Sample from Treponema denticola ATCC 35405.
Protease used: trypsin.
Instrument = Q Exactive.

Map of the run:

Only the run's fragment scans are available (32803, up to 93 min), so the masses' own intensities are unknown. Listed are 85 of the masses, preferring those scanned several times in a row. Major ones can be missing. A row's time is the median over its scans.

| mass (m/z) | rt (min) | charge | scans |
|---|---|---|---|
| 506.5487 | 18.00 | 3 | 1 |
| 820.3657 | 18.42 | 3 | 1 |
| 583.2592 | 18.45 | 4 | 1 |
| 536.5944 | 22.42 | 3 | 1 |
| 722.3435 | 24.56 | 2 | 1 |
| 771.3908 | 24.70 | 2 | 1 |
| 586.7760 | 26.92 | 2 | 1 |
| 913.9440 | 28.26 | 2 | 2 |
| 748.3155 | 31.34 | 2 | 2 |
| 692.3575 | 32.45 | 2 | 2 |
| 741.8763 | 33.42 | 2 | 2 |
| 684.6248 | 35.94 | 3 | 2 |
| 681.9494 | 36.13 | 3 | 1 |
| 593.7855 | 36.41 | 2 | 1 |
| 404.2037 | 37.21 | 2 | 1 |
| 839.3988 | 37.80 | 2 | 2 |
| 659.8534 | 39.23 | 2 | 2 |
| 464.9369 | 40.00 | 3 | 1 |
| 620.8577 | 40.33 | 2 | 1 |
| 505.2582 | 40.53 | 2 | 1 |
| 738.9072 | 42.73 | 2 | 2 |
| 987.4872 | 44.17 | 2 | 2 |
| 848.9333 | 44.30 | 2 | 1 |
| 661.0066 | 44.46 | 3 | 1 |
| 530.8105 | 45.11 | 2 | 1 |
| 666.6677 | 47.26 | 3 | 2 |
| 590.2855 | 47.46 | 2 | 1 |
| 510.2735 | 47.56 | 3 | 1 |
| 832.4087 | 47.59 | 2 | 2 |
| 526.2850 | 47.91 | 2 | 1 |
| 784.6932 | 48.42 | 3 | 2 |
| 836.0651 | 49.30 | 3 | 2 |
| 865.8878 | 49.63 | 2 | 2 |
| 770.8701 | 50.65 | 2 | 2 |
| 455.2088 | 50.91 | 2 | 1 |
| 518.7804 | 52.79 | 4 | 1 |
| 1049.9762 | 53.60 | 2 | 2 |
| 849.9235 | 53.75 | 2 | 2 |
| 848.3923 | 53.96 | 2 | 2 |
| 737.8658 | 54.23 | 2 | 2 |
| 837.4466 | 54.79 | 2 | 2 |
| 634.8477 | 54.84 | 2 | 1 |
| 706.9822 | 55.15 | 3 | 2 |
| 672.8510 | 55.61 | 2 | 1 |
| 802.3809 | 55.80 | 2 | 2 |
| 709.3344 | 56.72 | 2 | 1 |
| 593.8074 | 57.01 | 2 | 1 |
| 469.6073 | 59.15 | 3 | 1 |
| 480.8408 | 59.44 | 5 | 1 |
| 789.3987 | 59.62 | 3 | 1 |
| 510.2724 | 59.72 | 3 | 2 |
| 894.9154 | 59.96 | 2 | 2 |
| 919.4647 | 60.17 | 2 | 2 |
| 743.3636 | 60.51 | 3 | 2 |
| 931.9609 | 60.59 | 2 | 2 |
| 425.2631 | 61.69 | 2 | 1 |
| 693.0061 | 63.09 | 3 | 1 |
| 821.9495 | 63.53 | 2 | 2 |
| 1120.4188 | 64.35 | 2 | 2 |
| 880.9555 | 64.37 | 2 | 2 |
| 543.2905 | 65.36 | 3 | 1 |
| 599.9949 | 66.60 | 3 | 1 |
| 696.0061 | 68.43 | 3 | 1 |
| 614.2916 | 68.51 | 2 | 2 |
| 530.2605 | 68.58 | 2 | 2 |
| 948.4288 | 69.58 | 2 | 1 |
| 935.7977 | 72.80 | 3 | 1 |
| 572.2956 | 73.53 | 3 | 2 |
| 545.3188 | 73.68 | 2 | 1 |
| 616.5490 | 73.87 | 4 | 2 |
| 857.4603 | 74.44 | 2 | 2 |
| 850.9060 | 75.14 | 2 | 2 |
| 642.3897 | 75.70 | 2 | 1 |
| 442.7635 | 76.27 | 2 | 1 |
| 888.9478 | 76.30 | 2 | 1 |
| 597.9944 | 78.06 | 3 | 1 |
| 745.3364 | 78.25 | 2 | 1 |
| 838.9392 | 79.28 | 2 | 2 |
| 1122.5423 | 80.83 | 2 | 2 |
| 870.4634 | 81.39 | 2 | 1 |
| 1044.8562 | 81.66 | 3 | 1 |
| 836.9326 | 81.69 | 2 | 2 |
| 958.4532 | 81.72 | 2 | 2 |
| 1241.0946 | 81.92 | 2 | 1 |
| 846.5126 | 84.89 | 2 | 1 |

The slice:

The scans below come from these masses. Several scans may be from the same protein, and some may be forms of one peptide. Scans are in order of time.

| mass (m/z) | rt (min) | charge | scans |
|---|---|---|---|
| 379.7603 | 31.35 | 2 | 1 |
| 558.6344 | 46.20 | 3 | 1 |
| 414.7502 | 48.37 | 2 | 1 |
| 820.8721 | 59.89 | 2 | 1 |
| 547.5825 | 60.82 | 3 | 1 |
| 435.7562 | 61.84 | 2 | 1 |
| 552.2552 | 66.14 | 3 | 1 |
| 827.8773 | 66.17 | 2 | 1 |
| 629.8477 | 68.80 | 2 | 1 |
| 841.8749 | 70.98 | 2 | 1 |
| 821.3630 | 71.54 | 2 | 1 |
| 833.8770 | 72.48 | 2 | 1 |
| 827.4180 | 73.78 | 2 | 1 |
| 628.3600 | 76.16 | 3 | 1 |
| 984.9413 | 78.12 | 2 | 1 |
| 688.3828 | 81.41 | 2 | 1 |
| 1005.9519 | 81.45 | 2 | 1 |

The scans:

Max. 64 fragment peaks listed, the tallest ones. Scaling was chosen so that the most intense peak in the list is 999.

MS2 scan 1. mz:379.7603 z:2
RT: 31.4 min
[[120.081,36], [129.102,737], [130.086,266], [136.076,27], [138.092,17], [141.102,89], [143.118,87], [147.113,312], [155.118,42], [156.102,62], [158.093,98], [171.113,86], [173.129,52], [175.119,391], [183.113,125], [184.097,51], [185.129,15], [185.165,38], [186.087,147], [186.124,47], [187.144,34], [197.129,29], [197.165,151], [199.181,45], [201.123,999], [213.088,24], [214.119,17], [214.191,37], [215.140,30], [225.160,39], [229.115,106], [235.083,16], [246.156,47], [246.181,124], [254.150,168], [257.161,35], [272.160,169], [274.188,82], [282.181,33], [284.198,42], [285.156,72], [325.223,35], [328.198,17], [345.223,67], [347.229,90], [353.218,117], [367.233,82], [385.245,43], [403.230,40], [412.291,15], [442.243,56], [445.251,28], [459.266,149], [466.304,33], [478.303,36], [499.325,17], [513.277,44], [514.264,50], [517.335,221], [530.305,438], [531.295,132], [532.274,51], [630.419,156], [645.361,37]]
Suggested sequence: KIGLTVK
Match confidence: near certain
Source protein: Glycine cleavage system P protein, subunit 1 (gcvP1, Q73M84)
Fragment matches:
y1-H2O: 129.10
y1: 147.11
y1-NH3: 130.09
y5: 517.34
y6: 630.42
y2: 246.18
y3: 347.23
b2-NH3: 225.16
a2: 214.19
b3-NH3: 282.18
y5-H2O: 499.33
b4: 412.29

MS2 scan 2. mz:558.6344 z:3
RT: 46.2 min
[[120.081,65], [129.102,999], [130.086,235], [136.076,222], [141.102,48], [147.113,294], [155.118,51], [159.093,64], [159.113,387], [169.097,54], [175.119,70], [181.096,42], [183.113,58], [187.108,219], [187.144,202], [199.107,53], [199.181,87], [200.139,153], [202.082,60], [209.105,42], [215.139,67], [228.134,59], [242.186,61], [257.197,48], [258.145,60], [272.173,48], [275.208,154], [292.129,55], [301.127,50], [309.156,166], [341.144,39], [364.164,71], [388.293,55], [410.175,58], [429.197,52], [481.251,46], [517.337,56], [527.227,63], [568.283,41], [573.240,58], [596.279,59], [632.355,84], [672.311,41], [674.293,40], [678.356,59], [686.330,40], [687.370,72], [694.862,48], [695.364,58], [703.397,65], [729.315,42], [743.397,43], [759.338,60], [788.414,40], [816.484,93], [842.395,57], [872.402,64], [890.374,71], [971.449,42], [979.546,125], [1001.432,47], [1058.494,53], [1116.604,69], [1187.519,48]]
Suggested sequence: VSVSNAHYLADELKK
Match confidence: near certain
Source protein: Glycine cleavage system P protein, subunit 1 (gcvP1, Q73M84)
Fragment matches:
y1-H2O: 129.10
a2: 159.11
y1: 147.11
y1-NH3: 130.09
imm(Y): 136.08
b2: 187.11
y2: 275.21
y8: 979.55
y7: 816.48
y5: 632.36
y9: 1116.60
y6: 703.40
y12^2 13C: 695.36
internal SNAH: 410.18
y4: 517.34
y3: 388.29
b2-H2O: 169.10
internal LADE: 429.20
y2-H2O: 257.20
y12^2: 694.86

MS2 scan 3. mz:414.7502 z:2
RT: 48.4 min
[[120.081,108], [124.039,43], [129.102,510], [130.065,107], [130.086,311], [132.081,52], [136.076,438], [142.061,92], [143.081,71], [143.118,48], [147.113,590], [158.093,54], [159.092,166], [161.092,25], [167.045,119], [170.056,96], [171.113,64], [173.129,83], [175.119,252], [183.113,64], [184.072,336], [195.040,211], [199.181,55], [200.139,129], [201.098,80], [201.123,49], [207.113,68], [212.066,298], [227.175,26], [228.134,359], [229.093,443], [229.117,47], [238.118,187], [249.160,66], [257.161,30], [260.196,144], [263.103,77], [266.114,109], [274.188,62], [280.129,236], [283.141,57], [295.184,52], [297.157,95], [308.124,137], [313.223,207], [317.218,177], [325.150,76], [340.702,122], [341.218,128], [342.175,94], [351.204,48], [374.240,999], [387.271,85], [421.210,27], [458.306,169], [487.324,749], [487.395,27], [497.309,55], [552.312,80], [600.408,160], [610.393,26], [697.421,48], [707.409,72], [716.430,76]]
Suggested sequence: NNILGGLK
Match confidence: near certain
Source protein: Glycine cleavage system P protein, subunit 1 (gcvP1, Q73M84)
Fragment matches:
y4: 374.24
y5: 487.32
y1: 147.11
y1-H2O: 129.10
b2: 229.09
internal NI: 228.13
y1-NH3: 130.09
b2-NH3: 212.07
y3: 317.22
y6: 600.41
y2: 260.20
internal NI-CO: 200.14
internal NIL: 341.22
b3: 342.18
a2: 201.10
b3-NH3: 325.15
internal LG: 171.11
internal IL-CO: 199.18
internal LG-CO: 143.12
y7-NH3: 697.42
internal IL: 227.18

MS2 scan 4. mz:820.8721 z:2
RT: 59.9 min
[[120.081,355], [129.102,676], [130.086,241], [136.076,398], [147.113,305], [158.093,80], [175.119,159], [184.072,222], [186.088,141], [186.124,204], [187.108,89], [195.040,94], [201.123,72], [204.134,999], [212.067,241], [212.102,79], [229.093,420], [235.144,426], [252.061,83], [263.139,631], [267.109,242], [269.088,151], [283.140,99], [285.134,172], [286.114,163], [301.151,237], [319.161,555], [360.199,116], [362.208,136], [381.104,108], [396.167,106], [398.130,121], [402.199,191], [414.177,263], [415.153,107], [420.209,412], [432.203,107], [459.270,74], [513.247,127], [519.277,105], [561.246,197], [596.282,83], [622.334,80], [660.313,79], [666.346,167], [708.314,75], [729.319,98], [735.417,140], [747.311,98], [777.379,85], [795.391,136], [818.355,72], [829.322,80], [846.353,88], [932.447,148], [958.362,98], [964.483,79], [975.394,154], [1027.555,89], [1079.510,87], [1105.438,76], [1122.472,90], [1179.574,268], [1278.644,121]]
Suggested sequence: NNGEFFHEFVTDGK
Match confidence: near certain
Source protein: Glycine cleavage system P protein, subunit 1 (gcvP1, Q73M84)
Fragment matches:
y2: 204.13
y1-H2O: 129.10
y3: 319.16
b2: 229.09
y4: 420.21
imm(F): 120.08
y1: 147.11
internal FHE: 414.18
internal HE: 267.11
y1-NH3: 130.09
b2-NH3: 212.07
y3-H2O: 301.15
y2-H2O: 186.12
internal EFFH: 561.25
y4-H2O: 402.20
internal FH: 285.13
y6: 666.35
b3: 286.11
b8: 975.39
b3-NH3: 269.09
y8: 932.45
y7: 795.39
internal HEFV: 513.25
b4-NH3: 398.13
b4: 415.15
internal FFH: 432.20
internal FHE-H2O: 396.17
y5: 519.28
b8-NH3: 958.36
b9: 1122.47
y2-NH3: 187.11
b7: 846.35
y9: 1079.51
y7-H2O: 777.38
b7-NH3: 829.32
b9-NH3: 1105.44
a7: 818.36
internal VT: 201.12

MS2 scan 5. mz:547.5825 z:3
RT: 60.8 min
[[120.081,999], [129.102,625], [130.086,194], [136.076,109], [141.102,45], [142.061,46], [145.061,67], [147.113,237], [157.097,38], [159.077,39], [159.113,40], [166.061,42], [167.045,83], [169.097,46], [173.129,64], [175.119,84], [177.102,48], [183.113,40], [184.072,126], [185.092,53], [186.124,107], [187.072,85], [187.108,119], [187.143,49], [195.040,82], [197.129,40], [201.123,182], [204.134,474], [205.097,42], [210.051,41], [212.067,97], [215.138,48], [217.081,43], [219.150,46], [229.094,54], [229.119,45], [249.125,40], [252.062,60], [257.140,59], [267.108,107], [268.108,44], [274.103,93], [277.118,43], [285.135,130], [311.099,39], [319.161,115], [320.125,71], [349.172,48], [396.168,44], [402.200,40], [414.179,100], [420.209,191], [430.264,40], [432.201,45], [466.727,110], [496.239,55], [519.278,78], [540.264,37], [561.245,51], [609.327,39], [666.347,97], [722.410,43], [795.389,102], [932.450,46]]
The same neutral mass as scan 4, at another charge. Recurring here: scan 4's y1, y2, y3, y4, y5, y6, y7 and y8.
Suggested sequence: NNGEFFHEFVTDGK
Match confidence: near certain
Source protein: Glycine cleavage system P protein, subunit 1 (gcvP1, Q73M84)
Fragment matches:
imm(F): 120.08
y1-H2O: 129.10
y2: 204.13
y1: 147.11
y1-NH3: 130.09
y4: 420.21
internal VT: 201.12
internal FH: 285.14
y2-NH3: 187.11
y3: 319.16
y8^2: 466.73
y2-H2O: 186.12
internal HE: 267.11
y7: 795.39
internal FHE: 414.18
b2-NH3: 212.07
y6: 666.35
internal TDG: 274.10
internal GE: 187.07
y5: 519.28
internal VT-CO: 173.13
internal FH-CO: 257.14
b2: 229.09
internal EFFH: 561.25
y8: 932.45
internal FFH: 432.20
b3-H2O: 268.11
internal FHE-H2O: 396.17
internal EF: 277.12
internal TD: 217.08
y4-H2O: 402.20
internal VT-H2O: 183.11
internal EF-CO: 249.13
internal GE-CO: 159.08
y9^2: 540.26

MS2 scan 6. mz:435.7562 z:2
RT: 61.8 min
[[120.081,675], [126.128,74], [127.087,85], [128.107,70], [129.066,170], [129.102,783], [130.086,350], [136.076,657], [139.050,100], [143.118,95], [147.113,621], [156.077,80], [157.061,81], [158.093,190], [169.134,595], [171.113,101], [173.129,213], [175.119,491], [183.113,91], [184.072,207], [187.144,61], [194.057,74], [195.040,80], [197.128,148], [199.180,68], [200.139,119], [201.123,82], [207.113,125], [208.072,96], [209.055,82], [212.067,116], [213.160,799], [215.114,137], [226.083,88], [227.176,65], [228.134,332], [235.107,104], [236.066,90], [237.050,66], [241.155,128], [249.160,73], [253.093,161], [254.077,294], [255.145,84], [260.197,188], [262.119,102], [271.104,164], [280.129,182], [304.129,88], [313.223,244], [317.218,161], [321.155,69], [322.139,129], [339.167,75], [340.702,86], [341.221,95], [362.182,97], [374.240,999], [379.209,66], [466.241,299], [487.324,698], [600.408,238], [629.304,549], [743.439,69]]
Against scan 3, the neutral mass is about 42.01 Da heavier. Shared peaks include scan 3's y1, y2, y3, y4, y5 and y6. Moved by the same mass: scan 3's b2 to 271.10.
Suggested sequence: (+42.01)-NNILGGLK
Match confidence: very likely
Source protein: Glycine cleavage system P protein, subunit 1 (gcvP1, Q73M84)
Fragment matches:
y4: 374.24
y1-H2O: 129.10
y5: 487.32
y1: 147.11
y1-NH3: 130.09
internal LGG: 228.13
b2-NH3: 254.08
y6: 600.41
y2: 260.20
a1: 129.07
b2: 271.10
y3: 317.22
b2-H2O: 253.09
internal NIL: 341.22
b1: 157.06

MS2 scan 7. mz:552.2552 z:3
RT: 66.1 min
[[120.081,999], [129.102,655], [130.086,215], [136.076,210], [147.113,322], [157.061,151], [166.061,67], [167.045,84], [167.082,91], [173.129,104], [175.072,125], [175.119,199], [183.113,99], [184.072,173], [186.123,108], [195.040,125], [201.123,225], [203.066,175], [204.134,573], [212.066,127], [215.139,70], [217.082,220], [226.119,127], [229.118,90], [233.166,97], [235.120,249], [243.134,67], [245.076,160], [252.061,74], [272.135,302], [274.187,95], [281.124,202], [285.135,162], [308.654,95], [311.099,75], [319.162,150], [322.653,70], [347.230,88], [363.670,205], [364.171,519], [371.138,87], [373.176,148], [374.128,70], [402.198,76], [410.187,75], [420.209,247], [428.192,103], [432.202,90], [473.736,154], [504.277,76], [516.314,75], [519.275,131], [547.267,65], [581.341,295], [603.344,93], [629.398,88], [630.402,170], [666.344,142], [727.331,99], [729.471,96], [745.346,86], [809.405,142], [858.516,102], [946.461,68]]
Compared with scan 4, the neutral mass is about 14.01 Da heavier. The peaks in common include scan 4's y1, y2, y3, y4, y5 and y6. Shifted by that mass: scan 4's y7 to 809.41, y8 to 946.46.
Suggested sequence: NNGEFFHE(+14.02)FVTDGK
Match confidence: very likely
Source protein: Glycine cleavage system P protein, subunit 1 (gcvP1, Q73M84)
Fragment matches:
imm(F): 120.08
y1-H2O: 129.10
y2: 204.13
y1: 147.11
y4: 420.21
y1-NH3: 130.09
y8^2: 473.74
y3: 319.16
y6: 666.34
y7: 809.41
y5: 519.28
b2-NH3: 212.07
y2-H2O: 186.12
internal FHE(+14.02): 428.19
internal FFH: 432.20
y4-H2O: 402.20
y8: 946.46
y9^2: 547.27

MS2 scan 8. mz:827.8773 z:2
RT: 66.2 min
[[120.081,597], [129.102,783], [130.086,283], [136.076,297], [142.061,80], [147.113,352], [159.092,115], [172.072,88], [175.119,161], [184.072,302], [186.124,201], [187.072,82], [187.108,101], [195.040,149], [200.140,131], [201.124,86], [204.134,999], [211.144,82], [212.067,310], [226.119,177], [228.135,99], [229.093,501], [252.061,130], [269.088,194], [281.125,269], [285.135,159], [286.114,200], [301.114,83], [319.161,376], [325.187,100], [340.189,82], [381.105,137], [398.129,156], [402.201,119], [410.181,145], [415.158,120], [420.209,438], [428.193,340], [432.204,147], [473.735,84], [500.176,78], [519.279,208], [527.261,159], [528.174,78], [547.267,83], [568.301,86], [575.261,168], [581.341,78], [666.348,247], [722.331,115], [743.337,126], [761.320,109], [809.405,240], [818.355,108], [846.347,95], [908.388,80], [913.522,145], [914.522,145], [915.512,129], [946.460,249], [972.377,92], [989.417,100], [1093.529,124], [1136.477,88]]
Same neutral mass as scan 7, at another charge and at about the same time. Recurring here: that scan's y3, y4, y5, y6, y7, y8, y8^2 and y9^2.
Suggested sequence: NNGEFFHE(+14.02)FVTDGK
Match confidence: very likely
Source protein: Glycine cleavage system P protein, subunit 1 (gcvP1, Q73M84)
Fragment matches:
y2: 204.13
y1-H2O: 129.10
imm(F): 120.08
b2: 229.09
y4: 420.21
y3: 319.16
y1: 147.11
internal FHE(+14.02): 428.19
b2-NH3: 212.07
y1-NH3: 130.09
internal HE(+14.02): 281.13
y8: 946.46
y6: 666.35
y7: 809.41
y5: 519.28
y2-H2O: 186.12
b3: 286.11
b3-NH3: 269.09
internal FFHE(+14.02): 575.26
internal HE(+14.02)FV: 527.26
internal FH: 285.14
b4-NH3: 398.13
internal FFH: 432.20
internal FHE(+14.02)-H2O: 410.18
y9: 1093.53
b4: 415.16
y4-H2O: 402.20
a7: 818.36
y2-NH3: 187.11
b8: 989.42
b7: 846.35
b8-NH3: 972.38
b9: 1136.48
internal NG: 172.07
internal VT: 201.12
y8^2: 473.74
internal NGE: 301.11
y9^2: 547.27
internal GE: 187.07

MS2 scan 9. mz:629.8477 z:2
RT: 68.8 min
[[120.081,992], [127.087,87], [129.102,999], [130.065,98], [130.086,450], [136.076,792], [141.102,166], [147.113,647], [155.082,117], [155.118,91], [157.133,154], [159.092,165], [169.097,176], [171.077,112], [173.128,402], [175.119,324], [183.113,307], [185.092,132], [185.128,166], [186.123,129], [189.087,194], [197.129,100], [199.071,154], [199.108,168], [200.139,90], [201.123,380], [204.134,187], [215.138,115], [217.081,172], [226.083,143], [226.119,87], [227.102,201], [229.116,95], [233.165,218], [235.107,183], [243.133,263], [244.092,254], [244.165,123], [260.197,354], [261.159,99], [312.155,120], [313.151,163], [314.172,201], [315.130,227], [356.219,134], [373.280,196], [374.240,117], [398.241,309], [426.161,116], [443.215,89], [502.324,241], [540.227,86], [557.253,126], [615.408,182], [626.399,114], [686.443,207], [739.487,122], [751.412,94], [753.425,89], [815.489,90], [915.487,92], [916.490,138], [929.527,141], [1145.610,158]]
Suggested sequence: ISENEALEILK
Match confidence: near certain
Source protein: Membrane protein, putative (TDE_0712, Q73PT4)
Fragment matches:
y1-H2O: 129.10
y1: 147.11
y1-NH3: 130.09
a2: 173.13
b2: 201.12
y2: 260.20
b2-H2O: 183.11
y4: 502.32
internal NEA: 315.13
y6: 686.44
internal EAL: 314.17
y3: 373.28
y5: 615.41
y10: 1145.61
y8: 929.53
internal LEI: 356.22
b3-H2O: 312.16
y7: 815.49
internal EALE: 443.22

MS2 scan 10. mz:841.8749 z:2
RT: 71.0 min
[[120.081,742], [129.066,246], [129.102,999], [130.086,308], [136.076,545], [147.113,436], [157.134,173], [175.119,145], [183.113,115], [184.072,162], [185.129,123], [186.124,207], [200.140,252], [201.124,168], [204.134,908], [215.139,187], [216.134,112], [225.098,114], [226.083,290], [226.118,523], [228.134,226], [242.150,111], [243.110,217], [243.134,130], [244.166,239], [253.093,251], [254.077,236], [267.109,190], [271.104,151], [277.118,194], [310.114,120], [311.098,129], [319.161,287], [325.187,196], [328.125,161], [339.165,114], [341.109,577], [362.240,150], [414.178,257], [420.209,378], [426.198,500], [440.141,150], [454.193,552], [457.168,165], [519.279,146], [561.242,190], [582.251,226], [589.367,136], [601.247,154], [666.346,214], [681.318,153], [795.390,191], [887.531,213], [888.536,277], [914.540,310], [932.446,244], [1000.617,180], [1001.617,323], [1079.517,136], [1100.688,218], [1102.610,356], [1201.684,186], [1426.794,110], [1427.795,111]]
Relative to scan 4, the neutral mass is about 42.01 Da heavier. The peaks in common include that scan's y2, y3, y4, y5, y6, y7, y8 and y9. Shifted by that mass: scan 4's b2 to 271.10, b3 to 328.13, b4 to 457.17.
Suggested sequence: (+42.01)-NNGEFFHEFVTDGK
Match confidence: likely
Source protein: Glycine cleavage system P protein, subunit 1 (gcvP1, Q73M84), if the peptide is right
Fragment matches:
y1-H2O: 129.10
y2: 204.13
imm(F): 120.08
y1: 147.11
y4: 420.21
y1-NH3: 130.09
y3: 319.16
internal FHE: 414.18
b2-H2O: 253.09
a1: 129.07
y8: 932.45
b2-NH3: 254.08
a2: 243.11
y6: 666.35
y2-H2O: 186.12
y7: 795.39
internal EFFH: 561.24
b4: 457.17
b3: 328.13
b2: 271.10
b4-NH3: 440.14
y5: 519.28
y9: 1079.52
b3-NH3: 311.10
b3-H2O: 310.11

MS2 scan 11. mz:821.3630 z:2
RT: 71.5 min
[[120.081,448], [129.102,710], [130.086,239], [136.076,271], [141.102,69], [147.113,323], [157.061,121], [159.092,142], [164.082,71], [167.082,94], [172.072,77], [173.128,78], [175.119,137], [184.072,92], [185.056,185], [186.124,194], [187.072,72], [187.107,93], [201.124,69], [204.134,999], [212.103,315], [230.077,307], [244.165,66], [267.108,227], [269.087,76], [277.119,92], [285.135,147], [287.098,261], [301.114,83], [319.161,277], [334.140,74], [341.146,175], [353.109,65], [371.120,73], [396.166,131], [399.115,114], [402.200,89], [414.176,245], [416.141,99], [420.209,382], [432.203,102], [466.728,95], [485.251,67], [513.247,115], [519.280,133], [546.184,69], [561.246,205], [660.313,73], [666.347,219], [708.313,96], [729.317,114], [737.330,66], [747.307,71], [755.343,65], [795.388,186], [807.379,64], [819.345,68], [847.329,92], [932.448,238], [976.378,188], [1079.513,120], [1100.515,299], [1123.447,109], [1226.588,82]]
Relative to scan 4, the neutral mass is about 0.98 Da heavier. The peaks in common include scan 4's y2, y3, y4, y5, y6, y7, y8 and y9. Shifted by that mass: scan 4's b2 to 230.08, b3 to 287.10, b4 to 416.14, b7 to 847.33, b8 to 976.38.
Suggested sequence: NN(+0.98)GEFFHEFVTDGK
Match confidence: very likely
Alternative assignments: N(+0.98)NGEFFHEFVTDGK, long shot
Localization is not certain.
Source protein: Glycine cleavage system P protein, subunit 1 (gcvP1, Q73M84)
Fragment matches (first sequence):
y2: 204.13
y1-H2O: 129.10
imm(F): 120.08
y4: 420.21
y1: 147.11
b2: 230.08
y3: 319.16
b3: 287.10
internal FHE: 414.18
y1-NH3: 130.09
y8: 932.45
internal HE: 267.11
y6: 666.35
internal EFFH: 561.25
y2-H2O: 186.12
b8: 976.38
y7: 795.39
internal FH: 285.14
y5: 519.28
internal FHE-H2O: 396.17
y9: 1079.51
internal HEFV: 513.25
b4-NH3: 399.12
b9: 1123.45
internal FFH: 432.20
b4: 416.14
y8^2: 466.73
y2-NH3: 187.11
b7: 847.33
internal EF: 277.12
y4-H2O: 402.20
y10: 1226.59
internal VT-CO: 173.13
b3-H2O: 269.09
internal GEF: 334.14
internal GE: 187.07
b5-NH3: 546.18
internal VT: 201.12
a7: 819.35
y13-H2O^2: 755.34

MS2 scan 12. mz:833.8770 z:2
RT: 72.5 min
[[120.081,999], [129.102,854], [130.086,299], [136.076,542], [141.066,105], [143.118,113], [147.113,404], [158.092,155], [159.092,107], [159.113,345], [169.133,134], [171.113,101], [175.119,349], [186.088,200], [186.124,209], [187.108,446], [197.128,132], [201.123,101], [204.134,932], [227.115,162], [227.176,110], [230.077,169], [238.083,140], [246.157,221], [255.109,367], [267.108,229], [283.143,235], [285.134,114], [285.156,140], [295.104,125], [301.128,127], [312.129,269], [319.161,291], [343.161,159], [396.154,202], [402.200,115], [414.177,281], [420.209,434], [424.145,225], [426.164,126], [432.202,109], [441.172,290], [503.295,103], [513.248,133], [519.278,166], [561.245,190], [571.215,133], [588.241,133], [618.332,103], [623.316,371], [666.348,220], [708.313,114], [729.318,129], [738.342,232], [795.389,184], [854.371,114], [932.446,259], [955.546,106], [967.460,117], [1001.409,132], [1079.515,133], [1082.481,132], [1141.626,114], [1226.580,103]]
Against scan 4, this peptide measures about 26.01 Da heavier. Shared peaks include scan 4's y2, y3, y4, y5, y6, y7, y8 and y9. Shifted by that mass: scan 4's b2 to 255.11, b3 to 312.13, b4 to 441.17, b8 to 1001.41.
Suggested sequence: (+26.02)-NNGEFFHEFVTDGK
Match confidence: likely
Source protein: Glycine cleavage system P protein, subunit 1 (gcvP1, Q73M84), if the peptide is right
Fragment matches:
imm(F): 120.08
y2: 204.13
y1-H2O: 129.10
y2-NH3: 187.11
y4: 420.21
y1: 147.11
b2: 255.11
y1-NH3: 130.09
y3: 319.16
b4: 441.17
internal FHE: 414.18
b3: 312.13
y8: 932.45
internal HE: 267.11
b4-NH3: 424.15
y6: 666.35
y2-H2O: 186.12
internal EFFH: 561.25
y7: 795.39
y5: 519.28
a2: 227.12
b2-NH3: 238.08
b5: 588.24
internal HEFV: 513.25
y9: 1079.52
b5-NH3: 571.22
b8: 1001.41
b3-NH3: 295.10
y4-H2O: 402.20
internal FH: 285.13
internal FFH: 432.20
b1: 141.07
y10: 1226.58
internal VT: 201.12

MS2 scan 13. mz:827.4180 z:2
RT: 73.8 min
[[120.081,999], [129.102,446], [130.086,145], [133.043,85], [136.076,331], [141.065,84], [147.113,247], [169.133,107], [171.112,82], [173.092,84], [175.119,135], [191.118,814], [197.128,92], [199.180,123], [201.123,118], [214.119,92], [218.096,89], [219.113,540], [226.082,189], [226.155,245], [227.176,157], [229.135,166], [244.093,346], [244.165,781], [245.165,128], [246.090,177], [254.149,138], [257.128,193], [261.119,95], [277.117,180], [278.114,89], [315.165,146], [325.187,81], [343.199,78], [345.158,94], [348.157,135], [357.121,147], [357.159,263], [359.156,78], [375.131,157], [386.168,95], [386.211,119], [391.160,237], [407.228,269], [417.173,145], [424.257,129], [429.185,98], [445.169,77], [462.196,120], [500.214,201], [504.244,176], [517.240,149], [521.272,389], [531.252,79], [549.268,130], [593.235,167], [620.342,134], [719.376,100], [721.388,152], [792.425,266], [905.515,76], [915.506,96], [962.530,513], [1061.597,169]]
Suggested sequence: AFENMVGIATVNYPK
Match confidence: near certain
Source protein: Hydrolase, carbon-nitrogen family (TDE_1793, Q73LR9)
Fragment matches:
imm(F): 120.08
a2: 191.12
y2: 244.17
b2: 219.11
y9: 962.53
y1-H2O: 129.10
y4: 521.27
internal EN: 244.09
imm(Y): 136.08
y3: 407.23
y7: 792.43
y1: 147.11
y2-H2O: 226.16
internal FEN: 391.16
internal EN-H2O: 226.08
internal FE: 277.12
internal NM: 246.09
y4-NH3: 504.24
y10: 1061.60
b5: 593.24
internal ENM: 375.13
y6: 721.39
internal ENM-H2O: 357.12
internal TVN: 315.17
y1-NH3: 130.09
b3: 348.16
y5: 620.34
b4: 462.20
internal TV: 201.12
internal NMV: 345.16
internal VN: 214.12
internal NM-CO: 218.10
internal NY: 278.11
internal AT: 173.09
internal GI: 171.11
internal GIAT: 343.20
b4-NH3: 445.17
y8: 905.52

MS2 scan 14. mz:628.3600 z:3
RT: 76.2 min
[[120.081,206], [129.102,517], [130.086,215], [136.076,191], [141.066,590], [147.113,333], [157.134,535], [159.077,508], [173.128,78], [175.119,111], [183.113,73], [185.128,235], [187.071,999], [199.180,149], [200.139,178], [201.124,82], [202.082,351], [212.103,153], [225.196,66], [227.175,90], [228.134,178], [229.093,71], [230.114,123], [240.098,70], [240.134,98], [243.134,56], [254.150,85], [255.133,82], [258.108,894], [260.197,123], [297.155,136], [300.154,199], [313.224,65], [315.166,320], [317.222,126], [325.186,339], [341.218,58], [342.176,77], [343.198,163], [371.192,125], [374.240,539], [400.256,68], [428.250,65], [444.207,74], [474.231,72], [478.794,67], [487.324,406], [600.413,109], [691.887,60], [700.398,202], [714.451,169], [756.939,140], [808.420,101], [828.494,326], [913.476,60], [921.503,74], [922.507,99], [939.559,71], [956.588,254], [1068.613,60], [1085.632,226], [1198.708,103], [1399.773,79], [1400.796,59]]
Compared with scan 3, this peptide measures about 1054.57 Da heavier. The peaks in common include scan 3's y1, y2, y3, y4, y5 and y6.
Suggested sequence: ADAILSNLEKNNILGGLK
Match confidence: near certain
Source protein: Glycine cleavage system P protein, subunit 1 (gcvP1, Q73M84)
Fragment matches:
b2: 187.07
b3: 258.11
y4: 374.24
internal AI-CO: 157.13
y1-H2O: 129.10
a2: 159.08
y5: 487.32
internal SN: 202.08
y1: 147.11
y8: 828.49
internal LSN: 315.17
y9: 956.59
internal AI: 185.13
y10: 1085.63
y1-NH3: 130.09
y13^2: 700.40
internal DAI: 300.15
internal NL-CO: 200.14
internal NL: 228.13
y7: 714.45
a4: 343.20
internal IL-CO: 199.18
y14^2: 756.94
internal LSN-H2O: 297.16
y3: 317.22
b4: 371.19
y2: 260.20
a3: 230.11
y6: 600.41
y11: 1198.71
internal IL: 227.18
internal LS: 201.12
internal LS-CO: 173.13
internal NNI: 342.18
internal SNLE: 444.21
internal LS-H2O: 183.11
internal NN: 229.09
y9-NH3: 939.56
b3-H2O: 240.10
y9^2: 478.79
internal ILSN: 428.25
y13-NH3^2: 691.89
y10-NH3: 1068.61
internal NIL: 341.22
internal LE: 243.13

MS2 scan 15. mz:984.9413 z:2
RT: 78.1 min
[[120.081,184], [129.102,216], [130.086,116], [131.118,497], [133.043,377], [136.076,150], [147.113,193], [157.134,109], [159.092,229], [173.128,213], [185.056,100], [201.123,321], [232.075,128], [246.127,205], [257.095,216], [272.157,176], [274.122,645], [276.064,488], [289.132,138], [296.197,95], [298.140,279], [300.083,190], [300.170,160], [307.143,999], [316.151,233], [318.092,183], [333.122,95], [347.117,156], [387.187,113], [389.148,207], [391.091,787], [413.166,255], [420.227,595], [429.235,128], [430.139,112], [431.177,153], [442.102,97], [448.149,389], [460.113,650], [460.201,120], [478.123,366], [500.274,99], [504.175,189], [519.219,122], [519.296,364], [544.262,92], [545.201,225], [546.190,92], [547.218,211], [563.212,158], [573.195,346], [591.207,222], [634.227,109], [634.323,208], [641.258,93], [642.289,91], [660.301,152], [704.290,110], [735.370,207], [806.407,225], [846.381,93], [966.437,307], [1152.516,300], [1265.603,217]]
Suggested sequence: IC(+57.02)DDSILWC(+57.02)ATDVLC(+57.02)K
Match confidence: very likely
Source protein: Glycine cleavage system P protein, subunit 1 (gcvP1, Q73M84)
Fragment matches:
y2: 307.14
internal C(+57.02)DD: 391.09
b2: 274.12
y3: 420.23
internal C(+57.02)ATD: 448.15
imm(C(cam)): 133.04
internal C(+57.02)DDS: 478.12
y4: 519.30
b5-H2O: 573.20
y8: 966.44
y9: 1152.52
internal DSI-H2O: 298.14
internal DSI: 316.15
imm(W): 159.09
y7: 806.41
b5: 591.21
y10: 1265.60
y1-H2O: 129.10
y5: 634.32
y6: 735.37
b3: 389.15
a2: 246.13
y1: 147.11
internal DDS-H2O: 300.08
b4: 504.18
internal DDS: 318.09
a5: 563.21
internal DDSI: 431.18
y2-H2O: 289.13
internal DSIL: 429.24
internal LWC(+57.02): 460.20
y1-NH3: 130.09
internal ATDV: 387.19
b6: 704.29
internal C(+57.02)AT: 333.12

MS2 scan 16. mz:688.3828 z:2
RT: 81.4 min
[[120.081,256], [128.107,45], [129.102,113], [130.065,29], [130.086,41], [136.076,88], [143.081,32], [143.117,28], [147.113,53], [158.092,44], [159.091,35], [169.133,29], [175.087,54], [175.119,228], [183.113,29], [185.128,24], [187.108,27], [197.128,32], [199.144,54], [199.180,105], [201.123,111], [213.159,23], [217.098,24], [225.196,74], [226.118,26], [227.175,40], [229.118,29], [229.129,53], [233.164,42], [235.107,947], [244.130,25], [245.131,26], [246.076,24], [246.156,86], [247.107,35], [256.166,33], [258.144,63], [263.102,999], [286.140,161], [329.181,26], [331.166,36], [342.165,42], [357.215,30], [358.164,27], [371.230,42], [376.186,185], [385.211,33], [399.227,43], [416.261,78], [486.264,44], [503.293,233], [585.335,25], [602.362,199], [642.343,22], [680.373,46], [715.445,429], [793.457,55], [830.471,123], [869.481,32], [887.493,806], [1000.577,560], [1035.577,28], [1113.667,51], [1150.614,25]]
Suggested sequence: DFILGDLVSGIAR
Match confidence: near certain
Source protein: Membrane protein, putative (TDE_0712, Q73PT4)
Fragment matches:
b2: 263.10
a2: 235.11
y9: 887.49
y10: 1000.58
y7: 715.45
imm(F): 120.08
y5: 503.29
y1: 175.12
y6: 602.36
b3: 376.19
internal LGD: 286.14
y8: 830.47
internal DL-CO: 201.12
internal IL-CO: 199.18
y2: 246.16
y4: 416.26
internal SGI: 258.14
y2-NH3: 229.13
y11: 1113.67
y1-NH3: 158.09
y5-NH3: 486.26
internal IL: 227.18
y9-H2O: 869.48
internal LVSG: 357.22
internal DL: 229.12
internal VS: 187.11
internal VSG-H2O: 226.12
internal SGIA: 329.18
y6-NH3: 585.34
internal VSG: 244.13
internal IA: 185.13
internal LV: 213.16

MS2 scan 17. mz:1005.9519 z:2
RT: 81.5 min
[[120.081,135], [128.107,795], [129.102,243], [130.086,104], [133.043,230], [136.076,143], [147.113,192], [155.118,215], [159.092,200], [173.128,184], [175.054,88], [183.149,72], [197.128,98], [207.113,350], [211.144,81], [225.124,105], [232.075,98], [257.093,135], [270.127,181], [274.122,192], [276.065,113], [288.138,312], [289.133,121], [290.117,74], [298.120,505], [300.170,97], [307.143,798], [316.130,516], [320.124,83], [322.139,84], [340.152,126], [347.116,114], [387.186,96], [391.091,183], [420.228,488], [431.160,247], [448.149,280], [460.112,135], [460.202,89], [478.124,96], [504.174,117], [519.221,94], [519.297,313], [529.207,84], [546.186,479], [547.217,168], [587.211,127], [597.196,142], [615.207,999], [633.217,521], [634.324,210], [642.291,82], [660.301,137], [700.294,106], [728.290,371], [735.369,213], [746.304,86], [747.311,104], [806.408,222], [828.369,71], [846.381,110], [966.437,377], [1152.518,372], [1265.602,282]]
Against scan 15, this peptide measures about 42.02 Da heavier. The peaks in common include that scan's y3, y4, y5, y6, y7, y8, y9 and y10. Shifted by that mass: scan 15's b3 to 431.16, b4 to 546.19, b5 to 633.22, b6 to 746.30.
Suggested sequence: (+42.01)-IC(+57.02)DDSILWC(+57.02)ATDVLC(+57.02)K
Match confidence: very likely
Source protein: Glycine cleavage system P protein, subunit 1 (gcvP1, Q73M84)
Fragment matches:
b5-H2O: 615.21
y2: 307.14
a1: 128.11
b5: 633.22
b2: 316.13
b2-H2O: 298.12
y3: 420.23
b4: 546.19
y8: 966.44
y9: 1152.52
b6-H2O: 728.29
y4: 519.30
a2: 288.14
y10: 1265.60
internal C(+57.02)ATD: 448.15
b3: 431.16
y1-H2O: 129.10
imm(C(cam)): 133.04
y7: 806.41
y6: 735.37
y5: 634.32
imm(W): 159.09
y1: 147.11
internal LC(+57.02): 274.12
internal C(+57.02)DD: 391.09
y2-H2O: 289.13
internal WC(+57.02): 347.12
internal C(+57.02)D: 276.07
y1-NH3: 130.09
internal C(+57.02)A: 232.08
internal LW: 300.17
internal C(+57.02)DDS: 478.12
internal ATDV: 387.19
internal LWC(+57.02): 460.20
b6: 746.30
y2-NH3: 290.12

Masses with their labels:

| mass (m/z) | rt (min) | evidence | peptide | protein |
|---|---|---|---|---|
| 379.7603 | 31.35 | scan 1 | KIGLTVK | gcvP1 |
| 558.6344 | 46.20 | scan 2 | VSVSNAHYLADELKK | gcvP1 |
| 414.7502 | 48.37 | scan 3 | NNILGGLK | gcvP1 |
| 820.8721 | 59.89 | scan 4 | NNGEFFHEFVTDGK | gcvP1 |
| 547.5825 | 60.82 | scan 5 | NNGEFFHEFVTDGK | gcvP1 |
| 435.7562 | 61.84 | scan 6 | (+42.01)-NNILGGLK | gcvP1 |
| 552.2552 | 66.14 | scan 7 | NNGEFFHE(+14.02)FVTDGK | gcvP1 |
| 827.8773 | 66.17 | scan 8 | NNGEFFHE(+14.02)FVTDGK | gcvP1 |
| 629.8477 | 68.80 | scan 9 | ISENEALEILK | Membrane protein, putative (Q73PT4) |
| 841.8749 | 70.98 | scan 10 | (+42.01)-NNGEFFHEFVTDGK (uncertain) | gcvP1, if the peptide is right |
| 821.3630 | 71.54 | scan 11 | NN(+0.98)GEFFHEFVTDGK (site uncertain) | gcvP1 |
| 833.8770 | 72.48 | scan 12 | (+26.02)-NNGEFFHEFVTDGK (uncertain) | gcvP1, if the peptide is right |
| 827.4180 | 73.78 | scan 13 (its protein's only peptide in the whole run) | AFENMVGIATVNYPK | Hydrolase, carbon-nitrogen family (Q73LR9) (rests on one peptide) |
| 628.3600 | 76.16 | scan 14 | ADAILSNLEKNNILGGLK | gcvP1 |
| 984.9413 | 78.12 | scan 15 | IC(+57.02)DDSILWC(+57.02)ATDVLC(+57.02)K | gcvP1 |
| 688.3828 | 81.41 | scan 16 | DFILGDLVSGIAR | Membrane protein, putative (Q73PT4) |
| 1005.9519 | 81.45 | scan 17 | (+42.01)-IC(+57.02)DDSILWC(+57.02)ATDVLC(+57.02)K | gcvP1 |

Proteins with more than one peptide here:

- Scans 1, 2, 3, 4, 5, 6, 7, 8, 11, 14, 15 and 17: 6 peptides of Glycine cleavage system P protein, subunit 1 (gcvP1, Q73M84). These scans cover residues 350-384 and 387-420 of its 434 residues. Scans 10 and 12 may belong here too.
- Scans 9 and 16: 2 peptides of Membrane protein, putative (TDE_0712, Q73PT4). These scans cover residues 101-111 and 220-232 of its 260 residues.